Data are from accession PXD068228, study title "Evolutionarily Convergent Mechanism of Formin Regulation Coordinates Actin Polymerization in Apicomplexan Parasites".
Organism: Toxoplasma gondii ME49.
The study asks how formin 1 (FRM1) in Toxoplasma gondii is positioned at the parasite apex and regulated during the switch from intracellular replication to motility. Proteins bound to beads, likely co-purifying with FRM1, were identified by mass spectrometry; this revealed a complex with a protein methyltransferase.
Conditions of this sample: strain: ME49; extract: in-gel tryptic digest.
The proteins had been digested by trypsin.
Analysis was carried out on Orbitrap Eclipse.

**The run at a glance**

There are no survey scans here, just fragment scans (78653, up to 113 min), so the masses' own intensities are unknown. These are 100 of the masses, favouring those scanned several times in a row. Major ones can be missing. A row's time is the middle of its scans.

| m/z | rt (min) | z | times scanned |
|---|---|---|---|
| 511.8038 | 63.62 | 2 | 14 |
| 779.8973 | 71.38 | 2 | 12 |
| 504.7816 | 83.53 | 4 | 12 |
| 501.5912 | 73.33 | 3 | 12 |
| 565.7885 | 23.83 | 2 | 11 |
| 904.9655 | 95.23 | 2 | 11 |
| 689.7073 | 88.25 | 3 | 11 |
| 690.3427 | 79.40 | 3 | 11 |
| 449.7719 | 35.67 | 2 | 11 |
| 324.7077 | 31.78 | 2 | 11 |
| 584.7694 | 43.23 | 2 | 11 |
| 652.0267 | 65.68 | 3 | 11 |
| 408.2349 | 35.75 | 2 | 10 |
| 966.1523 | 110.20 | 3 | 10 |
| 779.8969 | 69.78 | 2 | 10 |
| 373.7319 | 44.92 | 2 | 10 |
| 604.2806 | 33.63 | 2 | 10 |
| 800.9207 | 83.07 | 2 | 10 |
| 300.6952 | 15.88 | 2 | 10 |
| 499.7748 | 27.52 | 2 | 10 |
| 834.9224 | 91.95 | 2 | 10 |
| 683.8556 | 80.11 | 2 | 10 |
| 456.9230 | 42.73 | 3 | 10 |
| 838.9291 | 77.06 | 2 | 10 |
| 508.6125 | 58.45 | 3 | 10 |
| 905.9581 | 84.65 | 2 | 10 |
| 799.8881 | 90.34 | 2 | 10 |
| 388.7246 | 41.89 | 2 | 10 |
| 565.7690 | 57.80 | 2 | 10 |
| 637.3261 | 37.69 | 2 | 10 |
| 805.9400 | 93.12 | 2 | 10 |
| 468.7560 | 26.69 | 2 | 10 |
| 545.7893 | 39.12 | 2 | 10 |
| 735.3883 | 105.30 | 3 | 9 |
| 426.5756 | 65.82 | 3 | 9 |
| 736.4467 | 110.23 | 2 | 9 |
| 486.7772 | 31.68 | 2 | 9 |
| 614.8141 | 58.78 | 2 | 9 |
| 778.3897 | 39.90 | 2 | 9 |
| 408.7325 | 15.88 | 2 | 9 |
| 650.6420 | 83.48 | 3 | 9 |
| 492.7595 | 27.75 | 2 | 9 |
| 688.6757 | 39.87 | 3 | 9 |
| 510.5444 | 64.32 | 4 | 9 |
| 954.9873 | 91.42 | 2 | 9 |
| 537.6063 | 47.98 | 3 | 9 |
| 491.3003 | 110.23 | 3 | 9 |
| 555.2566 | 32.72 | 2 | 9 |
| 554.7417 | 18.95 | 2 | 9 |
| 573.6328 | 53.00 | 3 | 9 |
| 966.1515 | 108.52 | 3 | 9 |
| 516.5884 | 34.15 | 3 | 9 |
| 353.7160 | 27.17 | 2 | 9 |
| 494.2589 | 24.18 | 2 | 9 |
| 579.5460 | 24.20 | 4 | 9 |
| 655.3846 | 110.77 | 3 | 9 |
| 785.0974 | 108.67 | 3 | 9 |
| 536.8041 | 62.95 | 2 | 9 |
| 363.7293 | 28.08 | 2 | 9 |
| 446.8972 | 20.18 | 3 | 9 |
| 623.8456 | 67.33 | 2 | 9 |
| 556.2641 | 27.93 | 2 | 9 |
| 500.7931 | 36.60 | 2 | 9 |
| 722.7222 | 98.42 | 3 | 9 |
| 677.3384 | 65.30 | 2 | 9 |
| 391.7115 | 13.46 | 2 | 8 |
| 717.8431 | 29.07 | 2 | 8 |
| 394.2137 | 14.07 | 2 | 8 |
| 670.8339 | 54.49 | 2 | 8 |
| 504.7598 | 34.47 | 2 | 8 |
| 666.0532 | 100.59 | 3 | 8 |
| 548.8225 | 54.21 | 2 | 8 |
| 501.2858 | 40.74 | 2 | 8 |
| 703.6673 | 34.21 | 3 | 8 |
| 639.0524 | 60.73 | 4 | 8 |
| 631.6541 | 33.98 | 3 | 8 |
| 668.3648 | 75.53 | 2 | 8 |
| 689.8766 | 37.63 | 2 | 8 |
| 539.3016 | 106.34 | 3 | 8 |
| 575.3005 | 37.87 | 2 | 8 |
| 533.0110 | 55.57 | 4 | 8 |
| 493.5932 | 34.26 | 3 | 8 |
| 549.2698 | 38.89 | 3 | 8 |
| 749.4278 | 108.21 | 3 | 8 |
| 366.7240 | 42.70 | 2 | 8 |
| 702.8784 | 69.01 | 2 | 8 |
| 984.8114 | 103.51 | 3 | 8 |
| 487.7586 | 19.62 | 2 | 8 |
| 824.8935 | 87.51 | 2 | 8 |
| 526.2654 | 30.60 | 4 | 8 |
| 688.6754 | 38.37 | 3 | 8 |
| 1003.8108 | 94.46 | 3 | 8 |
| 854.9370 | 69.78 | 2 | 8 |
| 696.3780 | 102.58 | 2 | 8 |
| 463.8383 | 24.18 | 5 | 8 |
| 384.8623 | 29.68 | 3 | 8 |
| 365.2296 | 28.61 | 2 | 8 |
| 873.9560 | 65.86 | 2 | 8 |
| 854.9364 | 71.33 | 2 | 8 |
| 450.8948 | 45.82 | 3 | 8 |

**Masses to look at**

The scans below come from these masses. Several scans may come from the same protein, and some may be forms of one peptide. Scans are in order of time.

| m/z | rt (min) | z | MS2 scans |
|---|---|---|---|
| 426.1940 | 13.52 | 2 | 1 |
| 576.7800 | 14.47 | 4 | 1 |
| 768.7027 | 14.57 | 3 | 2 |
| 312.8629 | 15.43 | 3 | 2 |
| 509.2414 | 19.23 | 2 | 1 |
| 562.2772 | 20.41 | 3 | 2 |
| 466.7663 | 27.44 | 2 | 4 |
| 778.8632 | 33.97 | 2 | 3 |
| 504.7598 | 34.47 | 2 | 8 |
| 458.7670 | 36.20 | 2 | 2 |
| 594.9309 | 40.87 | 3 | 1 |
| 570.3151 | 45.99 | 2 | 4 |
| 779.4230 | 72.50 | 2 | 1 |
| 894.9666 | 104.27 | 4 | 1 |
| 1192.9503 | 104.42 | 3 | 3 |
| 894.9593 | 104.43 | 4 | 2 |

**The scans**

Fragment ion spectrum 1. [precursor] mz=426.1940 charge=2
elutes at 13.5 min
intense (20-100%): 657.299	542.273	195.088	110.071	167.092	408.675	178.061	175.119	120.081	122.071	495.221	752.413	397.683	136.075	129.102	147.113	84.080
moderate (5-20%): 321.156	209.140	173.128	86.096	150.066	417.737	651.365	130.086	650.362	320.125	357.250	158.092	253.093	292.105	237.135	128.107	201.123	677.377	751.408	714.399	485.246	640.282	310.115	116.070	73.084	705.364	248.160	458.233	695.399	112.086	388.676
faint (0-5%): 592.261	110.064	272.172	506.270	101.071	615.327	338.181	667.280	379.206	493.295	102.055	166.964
Call: GHDGFYR 0.99
From: C3H1-type domain-containing protein (TGME49_308870, A0A125YG75)
Peak identities:
175.119	y1
338.181	y2
485.246	y3
542.273	y4
657.299	y5
397.683	y6 2+
195.088	b2
310.115	b3
158.092	y1-NH3
321.156	y2-NH3
388.676	y6-H2O 2+
292.105	b3-H2O
167.092	a2
253.093	internal HD
320.125	internal DGF
110.071	H immonium
112.086	R-NH3 immonium
120.081	F immonium
136.075	Y immonium

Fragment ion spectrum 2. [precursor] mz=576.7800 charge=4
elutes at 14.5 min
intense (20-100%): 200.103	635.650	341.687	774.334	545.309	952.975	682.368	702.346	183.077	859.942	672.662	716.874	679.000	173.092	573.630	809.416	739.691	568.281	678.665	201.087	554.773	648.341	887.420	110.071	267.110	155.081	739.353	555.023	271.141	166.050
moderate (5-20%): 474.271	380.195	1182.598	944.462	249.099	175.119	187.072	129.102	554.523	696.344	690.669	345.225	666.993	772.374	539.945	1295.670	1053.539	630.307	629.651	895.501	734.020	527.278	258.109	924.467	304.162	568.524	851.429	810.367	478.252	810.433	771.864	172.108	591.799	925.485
Call: AQAEGETGQHLEENKHAEVAR 0.99
From: C3H1-type domain-containing protein (TGME49_308870, A0A125YG75)
Peak identities:
175.119	y1
345.225	y3
474.271	y4
545.309	y5
682.368	y6
341.687	y6 2+
1053.539	y9
527.278	y9 2+
1182.598	y10
591.799	y10 2+
1295.670	y11
648.341	y11 2+
716.874	y12 2+
478.252	y12 3+
809.416	y14 2+
539.945	y14 3+
859.942	y15 2+
573.630	y15 3+
924.467	y16 2+
952.975	y17 2+
635.650	y17 3+
678.665	y18 3+
702.346	y19 3+
200.103	b2
271.141	b3
851.429	y15-NH3 2+
944.462	y17-NH3 2+
183.077	b2-NH3
172.108	a2
173.092	internal AE-CO
187.072	internal EG
201.087	internal AE
258.109	internal AEG
380.195	internal HLE
110.071	H immonium
679.000	y18 3+ iso1

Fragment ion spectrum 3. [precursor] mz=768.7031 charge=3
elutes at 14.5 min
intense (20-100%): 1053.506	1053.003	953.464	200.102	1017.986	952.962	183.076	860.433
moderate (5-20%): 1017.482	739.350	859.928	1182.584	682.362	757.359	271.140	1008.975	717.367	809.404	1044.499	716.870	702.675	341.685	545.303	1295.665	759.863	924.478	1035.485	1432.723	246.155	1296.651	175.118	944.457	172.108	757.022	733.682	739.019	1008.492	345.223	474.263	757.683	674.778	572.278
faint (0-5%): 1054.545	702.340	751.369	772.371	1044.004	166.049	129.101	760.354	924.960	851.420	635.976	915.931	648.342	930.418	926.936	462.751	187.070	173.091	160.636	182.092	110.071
The same neutral mass as scan 2, at another charge and at about the same time. The peaks in common include that scan's y10, y11, y11 2+, y12 2+, y14 2+, y15 2+, y17 2+ and y19 3+.
Call: AQAEGETGQHLEENKHAEVAR 0.99
From: C3H1-type domain-containing protein (TGME49_308870, A0A125YG75)
Peak identities:
175.118	y1
246.155	y2
345.223	y3
474.263	y4
545.303	y5
682.362	y6
341.685	y6 2+
462.751	y8 2+
1182.584	y10
1295.665	y11
648.342	y11 2+
1432.723	y12
716.870	y12 2+
809.404	y14 2+
859.928	y15 2+
952.962	y17 2+
1017.482	y18 2+
1053.003	y19 2+
702.340	y19 3+
200.102	b2
271.140	b3
915.931	b17 2+
851.420	y15-NH3 2+
944.457	y17-NH3 2+
1008.975	y18-NH3 2+
1044.004	y19-H2O 2+
1044.499	y19-NH3 2+
182.092	b2-H2O
183.076	b2-NH3
172.108	a2
187.070	internal EG
110.071	H immonium
702.675	y19 3+ iso1
717.367	y12 2+ iso1
860.433	y15 2+ iso1
953.464	y17 2+ iso1
1017.986	y18 2+ iso1
1053.506	y19 2+ iso1

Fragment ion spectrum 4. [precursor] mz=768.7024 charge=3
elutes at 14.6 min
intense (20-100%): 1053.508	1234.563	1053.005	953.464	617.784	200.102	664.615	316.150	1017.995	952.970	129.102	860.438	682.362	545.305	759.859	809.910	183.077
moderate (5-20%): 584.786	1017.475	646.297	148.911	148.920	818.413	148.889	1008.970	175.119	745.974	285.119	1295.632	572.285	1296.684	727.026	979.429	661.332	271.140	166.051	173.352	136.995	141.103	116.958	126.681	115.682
Same precursor as scan 3 and at about the same time. Shared peaks include scan 3's b2, b3, y1, y5, y6, y17 2+, y18 2+ and y19 2+.
Call: AQAEGETGQHLEENKHAEVAR 0.90
From: C3H1-type domain-containing protein (TGME49_308870, A0A125YG75)
Peak identities:
175.119	y1
545.305	y5
682.362	y6
952.970	y17 2+
1017.475	y18 2+
1053.005	y19 2+
200.102	b2
271.140	b3
1008.970	y18-NH3 2+
183.077	b2-NH3
953.464	y17 2+ iso1
1053.508	y19 2+ iso1

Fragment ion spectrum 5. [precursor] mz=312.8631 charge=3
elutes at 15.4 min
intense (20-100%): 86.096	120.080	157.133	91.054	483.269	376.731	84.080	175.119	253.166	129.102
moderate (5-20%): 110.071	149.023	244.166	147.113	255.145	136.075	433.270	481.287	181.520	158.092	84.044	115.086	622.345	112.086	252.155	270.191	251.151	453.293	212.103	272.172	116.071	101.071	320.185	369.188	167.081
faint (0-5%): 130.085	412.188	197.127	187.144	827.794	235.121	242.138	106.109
Call: AILRPNPR 0.99
From: C3H1-type domain-containing protein (TGME49_308870, A0A125YG75)
Peak identities:
175.119	y1
272.172	y2
483.269	y4
242.138	y4 2+
320.185	y5 2+
376.731	y6 2+
433.270	y7 2+
158.092	y1-NH3
255.145	y2-NH3
369.188	y3-NH3
622.345	y5-NH3
157.133	a2
212.103	internal PN
270.191	internal LR
481.287	internal LRPN
86.096	L/I immonium
112.086	R-NH3 immonium

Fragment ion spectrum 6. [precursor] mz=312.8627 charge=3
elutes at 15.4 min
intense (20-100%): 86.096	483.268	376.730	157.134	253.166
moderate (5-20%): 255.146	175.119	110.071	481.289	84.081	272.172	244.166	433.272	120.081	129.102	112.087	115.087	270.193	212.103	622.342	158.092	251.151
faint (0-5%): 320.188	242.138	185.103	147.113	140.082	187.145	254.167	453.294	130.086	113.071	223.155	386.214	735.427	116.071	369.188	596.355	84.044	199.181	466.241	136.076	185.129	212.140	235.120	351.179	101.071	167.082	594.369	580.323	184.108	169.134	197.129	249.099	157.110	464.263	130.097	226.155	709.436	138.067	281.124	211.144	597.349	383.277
The same precursor as scan 5 and at about the same time. Shared peaks include that scan's y1, y2, y4, y4 2+, y5 2+, y6 2+ and y7 2+.
Call: AILRPNPR 0.99
From: C3H1-type domain-containing protein (TGME49_308870, A0A125YG75)
Peak identities:
175.119	y1
272.172	y2
386.214	y3
483.268	y4
242.138	y4 2+
320.188	y5 2+
376.730	y6 2+
433.272	y7 2+
185.129	b2
157.110	y1-H2O
158.092	y1-NH3
255.146	y2-NH3
369.188	y3-NH3
466.241	y4-NH3
622.342	y5-NH3
735.427	y6-NH3
157.134	a2
184.108	internal PN-CO
212.103	internal PN
270.193	internal LR
383.277	internal ILR
481.289	internal LRPN
86.096	L/I immonium
112.087	R-NH3 immonium

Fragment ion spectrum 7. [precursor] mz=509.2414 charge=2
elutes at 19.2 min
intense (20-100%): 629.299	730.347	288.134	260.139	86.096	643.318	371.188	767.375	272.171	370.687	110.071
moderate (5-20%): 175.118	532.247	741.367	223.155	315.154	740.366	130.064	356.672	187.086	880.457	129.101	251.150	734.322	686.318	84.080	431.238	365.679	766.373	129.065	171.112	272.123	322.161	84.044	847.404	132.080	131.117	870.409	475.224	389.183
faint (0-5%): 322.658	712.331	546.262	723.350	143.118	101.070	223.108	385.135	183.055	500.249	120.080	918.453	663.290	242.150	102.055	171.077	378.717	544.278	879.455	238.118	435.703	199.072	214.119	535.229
Call: TWTPGQGDR 0.99
From: C3H1-type domain-containing protein (TGME49_308870, A0A125YG75)
Peak identities:
175.118	y1
475.224	y4
238.118	y4 2+
532.247	y5
629.299	y6
315.154	y6 2+
730.347	y7
365.679	y7 2+
288.134	b2
389.183	b3
712.331	y7-H2O
356.672	y7-H2O 2+
260.139	a2
84.044	Q-NH3 immonium
101.070	Q immonium

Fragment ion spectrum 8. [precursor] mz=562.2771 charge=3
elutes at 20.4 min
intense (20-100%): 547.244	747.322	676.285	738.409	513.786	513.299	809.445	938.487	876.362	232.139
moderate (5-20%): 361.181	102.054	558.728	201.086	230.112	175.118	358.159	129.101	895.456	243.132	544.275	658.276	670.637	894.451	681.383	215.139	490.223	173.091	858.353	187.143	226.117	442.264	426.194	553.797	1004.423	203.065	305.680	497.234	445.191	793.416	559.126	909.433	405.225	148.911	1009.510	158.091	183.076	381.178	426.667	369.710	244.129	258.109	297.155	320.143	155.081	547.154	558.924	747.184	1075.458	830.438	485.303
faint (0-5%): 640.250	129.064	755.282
Call: KDVVAPAGAEAEGEEGR 0.99
From: C3H1-type domain-containing protein (TGME49_308870, A0A125YG75)
Peak identities:
175.118	y1
232.139	y2
361.181	y3
490.223	y4
547.244	y5
676.285	y6
747.322	y7
876.362	y8
1004.423	y10
1075.458	y11
244.129	b2
442.264	b4
513.299	b5
305.680	b6 2+
681.383	b7
738.409	b8
369.710	b8 2+
809.445	b9
405.225	b9 2+
938.487	b10
158.091	y1-NH3
658.276	y6-H2O
858.353	y8-H2O
226.117	b2-H2O
485.303	a5
129.064	internal AG
173.091	internal AE-CO
183.076	internal AE-H2O
201.086	internal AE
258.109	internal GAE
297.155	internal APAG
426.194	internal PAGAE
497.234	internal PAGAEA
102.054	E immonium

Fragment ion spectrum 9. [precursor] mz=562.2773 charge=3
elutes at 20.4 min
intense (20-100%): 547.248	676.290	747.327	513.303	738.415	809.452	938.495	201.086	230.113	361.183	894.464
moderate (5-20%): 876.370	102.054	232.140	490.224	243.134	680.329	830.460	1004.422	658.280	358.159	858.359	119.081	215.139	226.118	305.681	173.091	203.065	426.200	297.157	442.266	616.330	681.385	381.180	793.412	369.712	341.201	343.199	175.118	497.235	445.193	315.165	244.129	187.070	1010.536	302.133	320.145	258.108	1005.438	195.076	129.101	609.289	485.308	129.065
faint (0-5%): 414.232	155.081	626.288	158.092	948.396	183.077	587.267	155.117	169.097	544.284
Same precursor as scan 8 and at about the same time. Shared peaks include that scan's y2, y3, y4, y5, y6, y7, y8 and y10.
Call: KDVVAPAGAEAEGEEGR 0.99
From: C3H1-type domain-containing protein (TGME49_308870, A0A125YG75)
Peak identities:
175.118	y1
232.140	y2
361.183	y3
490.224	y4
547.248	y5
676.290	y6
747.327	y7
876.370	y8
1004.422	y10
244.129	b2
343.199	b3
442.266	b4
513.303	b5
305.681	b6 2+
341.201	b7 2+
738.415	b8
369.712	b8 2+
809.452	b9
938.495	b10
158.092	y1-NH3
658.280	y6-H2O
858.359	y8-H2O
226.118	b2-H2O
485.308	a5
129.065	internal AG
169.097	internal AP
173.091	internal AE-CO
183.077	internal AE-H2O
187.070	internal EG
201.086	internal AE
258.108	internal GAE
297.157	internal APAG
426.200	internal PAGAE
497.235	internal PAGAEA
102.054	E immonium

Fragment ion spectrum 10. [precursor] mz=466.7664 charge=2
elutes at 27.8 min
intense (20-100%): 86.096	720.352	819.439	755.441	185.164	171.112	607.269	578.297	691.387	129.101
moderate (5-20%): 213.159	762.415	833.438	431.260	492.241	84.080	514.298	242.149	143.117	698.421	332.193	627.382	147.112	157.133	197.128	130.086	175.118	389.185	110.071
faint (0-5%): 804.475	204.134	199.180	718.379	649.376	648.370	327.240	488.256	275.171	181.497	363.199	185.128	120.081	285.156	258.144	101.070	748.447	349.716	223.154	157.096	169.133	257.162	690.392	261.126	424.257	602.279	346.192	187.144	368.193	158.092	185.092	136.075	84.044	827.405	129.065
Call: LGAIM[Oxidation]VGQK 0.99
From: C3H1-type domain-containing protein (TGME49_308870, A0A125YG75)
Peak identities:
147.112	y1
275.171	y2
332.193	y3
431.260	y4
578.297	y5
691.387	y6
346.192	y6 2+
762.415	y7
819.439	y8
171.112	b2
242.149	b3
129.101	y1-H2O
130.086	y1-NH3
257.162	y2-H2O
258.144	y2-NH3
514.298	y5-CH4SO
627.382	y6-CH4SO
698.421	y7-CH4SO
755.441	y8-CH4SO
143.117	a2
129.065	internal GA
157.096	internal VG
157.133	internal AI-CO
185.128	internal AI
261.126	internal IM[Oxidation]
285.156	internal VGQ
389.185	internal GAIM[Oxidation]
84.044	Q-NH3 immonium
84.080	K-NH3 immonium
86.096	L/I immonium
101.070	Q immonium

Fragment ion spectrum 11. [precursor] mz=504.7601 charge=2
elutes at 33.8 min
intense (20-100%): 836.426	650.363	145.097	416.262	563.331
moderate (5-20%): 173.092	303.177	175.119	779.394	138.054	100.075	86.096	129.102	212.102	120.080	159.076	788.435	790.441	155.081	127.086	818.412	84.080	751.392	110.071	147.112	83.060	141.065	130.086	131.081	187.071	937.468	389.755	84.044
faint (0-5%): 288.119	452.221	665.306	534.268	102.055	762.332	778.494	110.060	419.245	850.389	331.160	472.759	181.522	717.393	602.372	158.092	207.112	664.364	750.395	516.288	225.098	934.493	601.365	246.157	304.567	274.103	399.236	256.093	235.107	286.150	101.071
Call: ATGESFLGAR 0.99
From: C3H1-type domain-containing protein (TGME49_308870, A0A125YG75)
Peak identities:
175.119	y1
246.157	y2
303.177	y3
416.262	y4
563.331	y5
650.363	y6
836.426	y8
937.468	y9
173.092	b2
158.092	y1-NH3
286.150	y3-NH3
399.236	y4-NH3
818.412	y8-H2O
155.081	b2-H2O
212.102	b3-H2O
145.097	a2
131.081	internal TG-CO
141.065	internal TG-H2O
159.076	internal TG
187.071	internal GE
207.112	internal SF-CO
235.107	internal SF
256.093	internal GES-H2O
274.103	internal GES
288.119	internal TGE
84.044	E-H2O immonium
86.096	L/I immonium
102.055	E immonium
120.080	F immonium

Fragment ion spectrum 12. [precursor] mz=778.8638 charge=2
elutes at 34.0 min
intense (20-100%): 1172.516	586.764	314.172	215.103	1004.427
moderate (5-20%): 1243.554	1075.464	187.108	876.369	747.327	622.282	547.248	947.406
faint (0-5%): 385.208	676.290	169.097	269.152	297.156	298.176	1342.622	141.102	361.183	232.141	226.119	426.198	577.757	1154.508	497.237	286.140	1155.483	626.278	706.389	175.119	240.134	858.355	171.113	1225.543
Against scan 8, the neutral mass is about 128.10 Da lighter. Recurring here: scan 8's y2, y3, y5, y6, y7, y8, y10 and y11. Shifted by that mass: that scan's b4 to 314.172 (b3 here), b5 to 385.208 (b4 here).
Call: DVVAPAGAEAEGEEGR 0.99
From: C3H1-type domain-containing protein (TGME49_308870, A0A125YG75)
Peak identities:
175.119	y1
232.141	y2
361.183	y3
547.248	y5
676.290	y6
747.327	y7
876.369	y8
947.406	y9
1004.427	y10
1075.464	y11
1172.516	y12
586.764	y12 2+
1243.554	y13
622.282	y13 2+
1342.622	y14
215.103	b2
314.172	b3
385.208	b4
858.355	y8-H2O
1154.508	y12-H2O
1155.483	y12-NH3
577.757	y12-H2O 2+
1225.543	y13-H2O
187.108	a2
141.102	internal AP-CO
169.097	internal AP
171.113	internal VA
226.119	internal PAG
240.134	internal APA
297.156	internal APAG
426.198	internal PAGAE
497.237	internal PAGAEA

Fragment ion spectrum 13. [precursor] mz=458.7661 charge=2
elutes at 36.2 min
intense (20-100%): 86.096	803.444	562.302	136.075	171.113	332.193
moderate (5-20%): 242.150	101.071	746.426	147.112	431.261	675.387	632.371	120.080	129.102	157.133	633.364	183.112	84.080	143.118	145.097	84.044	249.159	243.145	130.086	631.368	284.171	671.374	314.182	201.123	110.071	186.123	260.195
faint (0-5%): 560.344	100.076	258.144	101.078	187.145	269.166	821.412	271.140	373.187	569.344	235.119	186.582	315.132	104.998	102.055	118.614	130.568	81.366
Compared with scan 10, this peptide measures about 16.00 Da lighter. Recurring here: that scan's b2, b3, y1, y3 and y4. Moved by the same mass: that scan's y5 to 562.302, y6 to 675.387, y7 to 746.426, y8 to 803.444.
Call: LGAIMVGQK 0.99
From: C3H1-type domain-containing protein (TGME49_308870, A0A125YG75)
Peak identities:
147.112	y1
332.193	y3
431.261	y4
562.302	y5
675.387	y6
746.426	y7
803.444	y8
171.113	b2
242.150	b3
129.102	y1-H2O
130.086	y1-NH3
258.144	y2-NH3
314.182	y3-H2O
143.118	a2
84.044	Q-NH3 immonium
84.080	K-NH3 immonium
86.096	L/I immonium
101.071	Q immonium

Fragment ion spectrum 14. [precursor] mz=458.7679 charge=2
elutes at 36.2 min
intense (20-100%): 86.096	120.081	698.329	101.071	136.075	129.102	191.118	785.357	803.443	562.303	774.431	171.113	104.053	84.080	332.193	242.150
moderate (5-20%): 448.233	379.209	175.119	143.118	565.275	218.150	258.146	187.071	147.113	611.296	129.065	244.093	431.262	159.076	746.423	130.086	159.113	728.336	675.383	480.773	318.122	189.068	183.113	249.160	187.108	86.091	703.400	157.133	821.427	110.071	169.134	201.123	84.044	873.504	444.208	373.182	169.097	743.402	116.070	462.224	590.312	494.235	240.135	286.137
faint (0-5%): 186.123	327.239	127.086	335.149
The same precursor as scan 13 and at about the same time. Recurring here: scan 13's b3, y1, y3, y4, y5, y6, y7 and y8.
Call: LGAIMVGQK 0.99
From: C3H1-type domain-containing protein (TGME49_308870, A0A125YG75)
Peak identities:
147.113	y1
332.193	y3
431.262	y4
562.303	y5
675.383	y6
746.423	y7
803.443	y8
171.113	b2
242.150	b3
129.102	y1-H2O
130.086	y1-NH3
258.146	y2-NH3
143.118	a2
84.044	Q-NH3 immonium
84.080	K-NH3 immonium
86.096	L/I immonium
101.071	Q immonium
104.053	M immonium
Further peaks fit a co-eluting peptide: MGYADGFR (2+), giving y1 175.119, b2 189.068, y3 379.209, y4 494.235, y5 565.275, y6 728.336, y7 785.357

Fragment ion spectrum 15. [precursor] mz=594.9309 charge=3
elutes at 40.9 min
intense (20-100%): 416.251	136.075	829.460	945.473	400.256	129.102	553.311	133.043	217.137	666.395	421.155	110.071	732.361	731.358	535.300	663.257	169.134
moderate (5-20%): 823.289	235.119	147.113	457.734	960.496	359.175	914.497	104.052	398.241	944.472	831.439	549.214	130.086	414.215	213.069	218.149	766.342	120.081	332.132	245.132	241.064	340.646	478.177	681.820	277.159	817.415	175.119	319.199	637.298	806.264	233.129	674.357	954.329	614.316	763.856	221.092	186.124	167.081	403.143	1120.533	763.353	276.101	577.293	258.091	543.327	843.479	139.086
Call: C[Carbamidomethyl]PYGANC[Carbamidomethyl]MYIHPTAK 0.98
From: C3H1-type domain-containing protein (TGME49_308870, A0A125YG75)
Peak identities:
147.113	y1
218.149	y2
319.199	y3
416.251	y4
553.311	y5
277.159	y5 2+
666.395	y6
829.460	y7
960.496	y8
1120.533	y9
681.820	y12 2+
763.353	y13 2+
258.091	b2
421.155	b3
478.177	b4
549.214	b5
663.257	b6
823.289	b7
954.329	b8
129.102	y1-H2O
130.086	y1-NH3
398.241	y4-H2O
535.300	y5-H2O
403.143	b3-H2O
806.264	b7-NH3
133.043	a1
221.092	internal YG
235.119	internal HP
414.215	internal YIH
104.052	M immonium
110.071	H immonium
136.075	Y immonium
763.856	y13 2+ iso1

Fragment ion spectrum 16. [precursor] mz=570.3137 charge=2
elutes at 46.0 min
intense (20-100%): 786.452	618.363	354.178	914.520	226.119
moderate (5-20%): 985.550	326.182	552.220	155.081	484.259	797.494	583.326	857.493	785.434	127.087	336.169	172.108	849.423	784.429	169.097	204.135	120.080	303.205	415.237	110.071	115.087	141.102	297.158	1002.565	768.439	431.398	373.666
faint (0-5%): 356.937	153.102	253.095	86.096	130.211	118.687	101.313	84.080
Call: GPAGAPAPFAVGK 0.99
From: C3H1-type domain-containing protein (TGME49_308870, A0A125YG75)
Peak identities:
204.135	y2
303.205	y3
618.363	y6
786.452	y8
857.493	y9
914.520	y10
985.550	y11
155.081	b2
226.119	b3
354.178	b5
336.169	b5-H2O
127.087	a2
326.182	a5
141.102	internal PA-CO
169.097	internal PA
297.158	internal PAGA
415.237	internal PFAV
484.259	internal PAPFA
583.326	internal PAPFAV
84.080	K-NH3 immonium
120.080	F immonium

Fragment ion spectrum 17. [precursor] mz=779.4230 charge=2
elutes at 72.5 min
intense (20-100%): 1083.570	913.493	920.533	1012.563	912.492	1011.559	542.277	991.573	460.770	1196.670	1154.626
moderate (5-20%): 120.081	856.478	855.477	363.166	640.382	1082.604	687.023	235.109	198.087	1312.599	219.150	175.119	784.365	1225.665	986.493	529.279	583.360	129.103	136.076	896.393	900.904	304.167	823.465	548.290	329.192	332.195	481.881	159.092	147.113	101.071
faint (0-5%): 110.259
Call: GSAFLAVGGSAGPPLTR 0.99
From: C3H1-type domain-containing protein (TGME49_308870, A0A125YG75)
Peak identities:
175.119	y1
583.360	y5
640.382	y6
855.477	y9
912.492	y10
1011.559	y11
1082.604	y12
363.166	b4
198.087	b3-H2O
529.279	b6-H2O
120.081	F immonium
856.478	y9 iso1

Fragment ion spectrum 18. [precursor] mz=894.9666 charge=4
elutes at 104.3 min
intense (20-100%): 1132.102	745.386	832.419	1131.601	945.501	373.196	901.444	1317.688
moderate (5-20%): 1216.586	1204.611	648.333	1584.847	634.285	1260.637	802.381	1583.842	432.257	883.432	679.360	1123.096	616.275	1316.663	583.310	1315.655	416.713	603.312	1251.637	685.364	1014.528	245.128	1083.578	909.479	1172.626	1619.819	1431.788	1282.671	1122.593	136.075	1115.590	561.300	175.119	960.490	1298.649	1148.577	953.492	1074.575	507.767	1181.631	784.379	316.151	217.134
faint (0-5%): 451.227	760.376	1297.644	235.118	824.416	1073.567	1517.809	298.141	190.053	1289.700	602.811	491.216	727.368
Call: YTAGPGSPAVLSDVPFLSPHPAATAGGLLSPSEGLSR 0.90
From: C3H1-type domain-containing protein (TGME49_308870, A0A125YG75)
Peak identities:
175.119	y1
432.257	y4
561.300	y5
648.333	y6
745.386	y7
373.196	y7 2+
832.419	y8
416.713	y8 2+
945.501	y9
1172.626	y12
1583.842	y17
909.479	y19 2+
1131.601	y23 2+
634.285	b7
802.381	b9
901.444	b10
1014.528	b11
1216.586	b13
1315.655	b14
727.368	y7-H2O
1122.593	y23-H2O 2+
1123.096	y23-NH3 2+
616.275	b7-H2O
883.432	b10-H2O
1297.644	b14-H2O
217.134	internal PF-CO
235.118	internal PH
245.128	internal PF
298.141	internal LSD-H2O
316.151	internal LSD
583.310	internal PAVLSD
679.360	internal PFLSPH
136.075	Y immonium
1132.102	y23 2+ iso1
1298.649	b14-H2O iso1
1316.663	b14 iso1
1584.847	y17 iso1

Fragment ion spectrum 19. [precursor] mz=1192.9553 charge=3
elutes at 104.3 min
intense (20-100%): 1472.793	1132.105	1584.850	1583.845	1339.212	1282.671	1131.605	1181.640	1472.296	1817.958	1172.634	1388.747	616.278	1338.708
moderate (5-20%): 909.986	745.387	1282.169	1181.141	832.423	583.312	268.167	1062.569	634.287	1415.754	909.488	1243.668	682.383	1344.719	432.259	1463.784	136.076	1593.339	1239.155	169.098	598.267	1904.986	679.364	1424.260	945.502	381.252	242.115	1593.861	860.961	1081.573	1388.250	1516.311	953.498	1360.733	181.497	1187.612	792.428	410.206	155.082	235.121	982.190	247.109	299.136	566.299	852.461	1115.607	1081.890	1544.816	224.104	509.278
Same neutral mass as scan 18, at another charge and at about the same time. The peaks in common include scan 18's y4, y7, y8, y9, y12, y17, y19 2+ and y23 2+.
Call: YTAGPGSPAVLSDVPFLSPHPAATAGGLLSPSEGLSR 0.99
From: C3H1-type domain-containing protein (TGME49_308870, A0A125YG75)
Peak identities:
432.259	y4
745.387	y7
832.423	y8
945.502	y9
1115.607	y11
1172.634	y12
1243.668	y13
1344.719	y14
1415.754	y15
1583.845	y17
792.428	y17 2+
860.961	y18 2+
1817.958	y19
909.488	y19 2+
1904.986	y20
1131.605	y23 2+
1181.141	y24 2+
1282.169	y26 2+
1338.708	y27 2+
1388.250	y28 2+
1472.296	y30 2+
634.287	b7
1463.784	y30-NH3 2+
247.109	b2-H2O
616.278	b7-H2O
224.104	internal PGS-H2O
242.115	internal PGS
268.167	internal PAV
299.136	internal GPGS
381.252	internal PAVL
410.206	internal PGSPA
509.278	internal PGSPAV
583.312	internal PAVLSD
679.364	internal PFLSPH
136.076	Y immonium
909.986	y19 2+ iso1
1132.105	y23 2+ iso1
1181.640	y24 2+ iso1
1282.671	y26 2+ iso1
1339.212	y27 2+ iso1
1388.747	y28 2+ iso1
1584.850	y17 iso1

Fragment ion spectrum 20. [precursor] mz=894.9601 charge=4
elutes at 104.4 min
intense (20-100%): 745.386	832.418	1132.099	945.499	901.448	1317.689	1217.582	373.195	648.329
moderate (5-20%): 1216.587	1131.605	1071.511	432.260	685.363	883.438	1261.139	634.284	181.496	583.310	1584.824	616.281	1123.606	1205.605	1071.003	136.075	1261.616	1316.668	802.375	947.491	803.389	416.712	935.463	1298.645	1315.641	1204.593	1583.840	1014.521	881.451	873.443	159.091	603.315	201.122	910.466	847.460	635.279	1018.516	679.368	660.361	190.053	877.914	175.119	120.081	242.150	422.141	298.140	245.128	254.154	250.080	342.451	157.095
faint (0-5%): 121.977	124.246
The same precursor as scan 18 and at about the same time. Shared peaks include that scan's y6, y7, y7 2+, y8, y8 2+, y9, y17 and y23 2+.
Call: YTAGPGSPAVLSDVPFLSPHPAATAGGLLSPSEGLSR 0.90
From: C3H1-type domain-containing protein (TGME49_308870, A0A125YG75)
Peak identities:
175.119	y1
432.260	y4
648.329	y6
745.386	y7
373.195	y7 2+
832.418	y8
416.712	y8 2+
945.499	y9
1583.840	y17
1131.605	y23 2+
634.284	b7
802.375	b9
901.448	b10
1014.521	b11
1216.587	b13
1315.641	b14
1316.668	b28 2+
245.128	y2-NH3
616.281	b7-H2O
883.438	b10-H2O
873.443	a10
201.122	internal LS
583.310	internal PAVLSD
120.081	F immonium
136.075	Y immonium
1217.582	b13 iso1

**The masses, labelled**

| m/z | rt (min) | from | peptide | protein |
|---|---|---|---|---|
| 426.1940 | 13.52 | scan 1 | GHDGFYR | C3H1-type domain-containing protein (A0A125YG75) |
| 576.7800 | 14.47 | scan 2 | AQAEGETGQHLEENKHAEVAR | C3H1-type domain-containing protein (A0A125YG75) |
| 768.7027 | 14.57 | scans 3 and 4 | AQAEGETGQHLEENKHAEVAR | C3H1-type domain-containing protein (A0A125YG75) |
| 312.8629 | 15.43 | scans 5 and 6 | AILRPNPR | C3H1-type domain-containing protein (A0A125YG75) |
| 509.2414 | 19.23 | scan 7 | TWTPGQGDR | C3H1-type domain-containing protein (A0A125YG75) |
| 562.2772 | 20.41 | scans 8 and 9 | KDVVAPAGAEAEGEEGR | C3H1-type domain-containing protein (A0A125YG75) |
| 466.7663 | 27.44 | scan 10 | LGAIM[Oxidation]VGQK | C3H1-type domain-containing protein (A0A125YG75) |
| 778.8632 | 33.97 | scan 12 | DVVAPAGAEAEGEEGR | C3H1-type domain-containing protein (A0A125YG75) |
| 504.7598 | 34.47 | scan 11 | ATGESFLGAR | C3H1-type domain-containing protein (A0A125YG75) |
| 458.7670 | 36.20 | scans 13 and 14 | LGAIMVGQK | C3H1-type domain-containing protein (A0A125YG75) |
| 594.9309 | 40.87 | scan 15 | C[Carbamidomethyl]PYGANC[Carbamidomethyl]MYIHPTAK | C3H1-type domain-containing protein (A0A125YG75) |
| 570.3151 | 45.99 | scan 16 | GPAGAPAPFAVGK | C3H1-type domain-containing protein (A0A125YG75) |
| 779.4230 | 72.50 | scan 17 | GSAFLAVGGSAGPPLTR | C3H1-type domain-containing protein (A0A125YG75) |
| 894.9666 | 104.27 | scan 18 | YTAGPGSPAVLSDVPFLSPHPAATAGGLLSPSEGLSR | C3H1-type domain-containing protein (A0A125YG75) |
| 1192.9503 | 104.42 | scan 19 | YTAGPGSPAVLSDVPFLSPHPAATAGGLLSPSEGLSR | C3H1-type domain-containing protein (A0A125YG75) |
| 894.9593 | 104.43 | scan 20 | YTAGPGSPAVLSDVPFLSPHPAATAGGLLSPSEGLSR | C3H1-type domain-containing protein (A0A125YG75) |

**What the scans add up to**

- Scans 1, 2, 3, 4, 5, 6, 7, 8, 9, 10, 11, 12, 13, 14, 15, 16, 17, 18, 19 and 20: 12 peptides of C3H1-type domain-containing protein (TGME49_308870, A0A125YG75). These scans cover residues 7-23, 47-55, 333-353, 371-415, 462-491, 502-516, 596-612 and 615-623 of its 693 residues.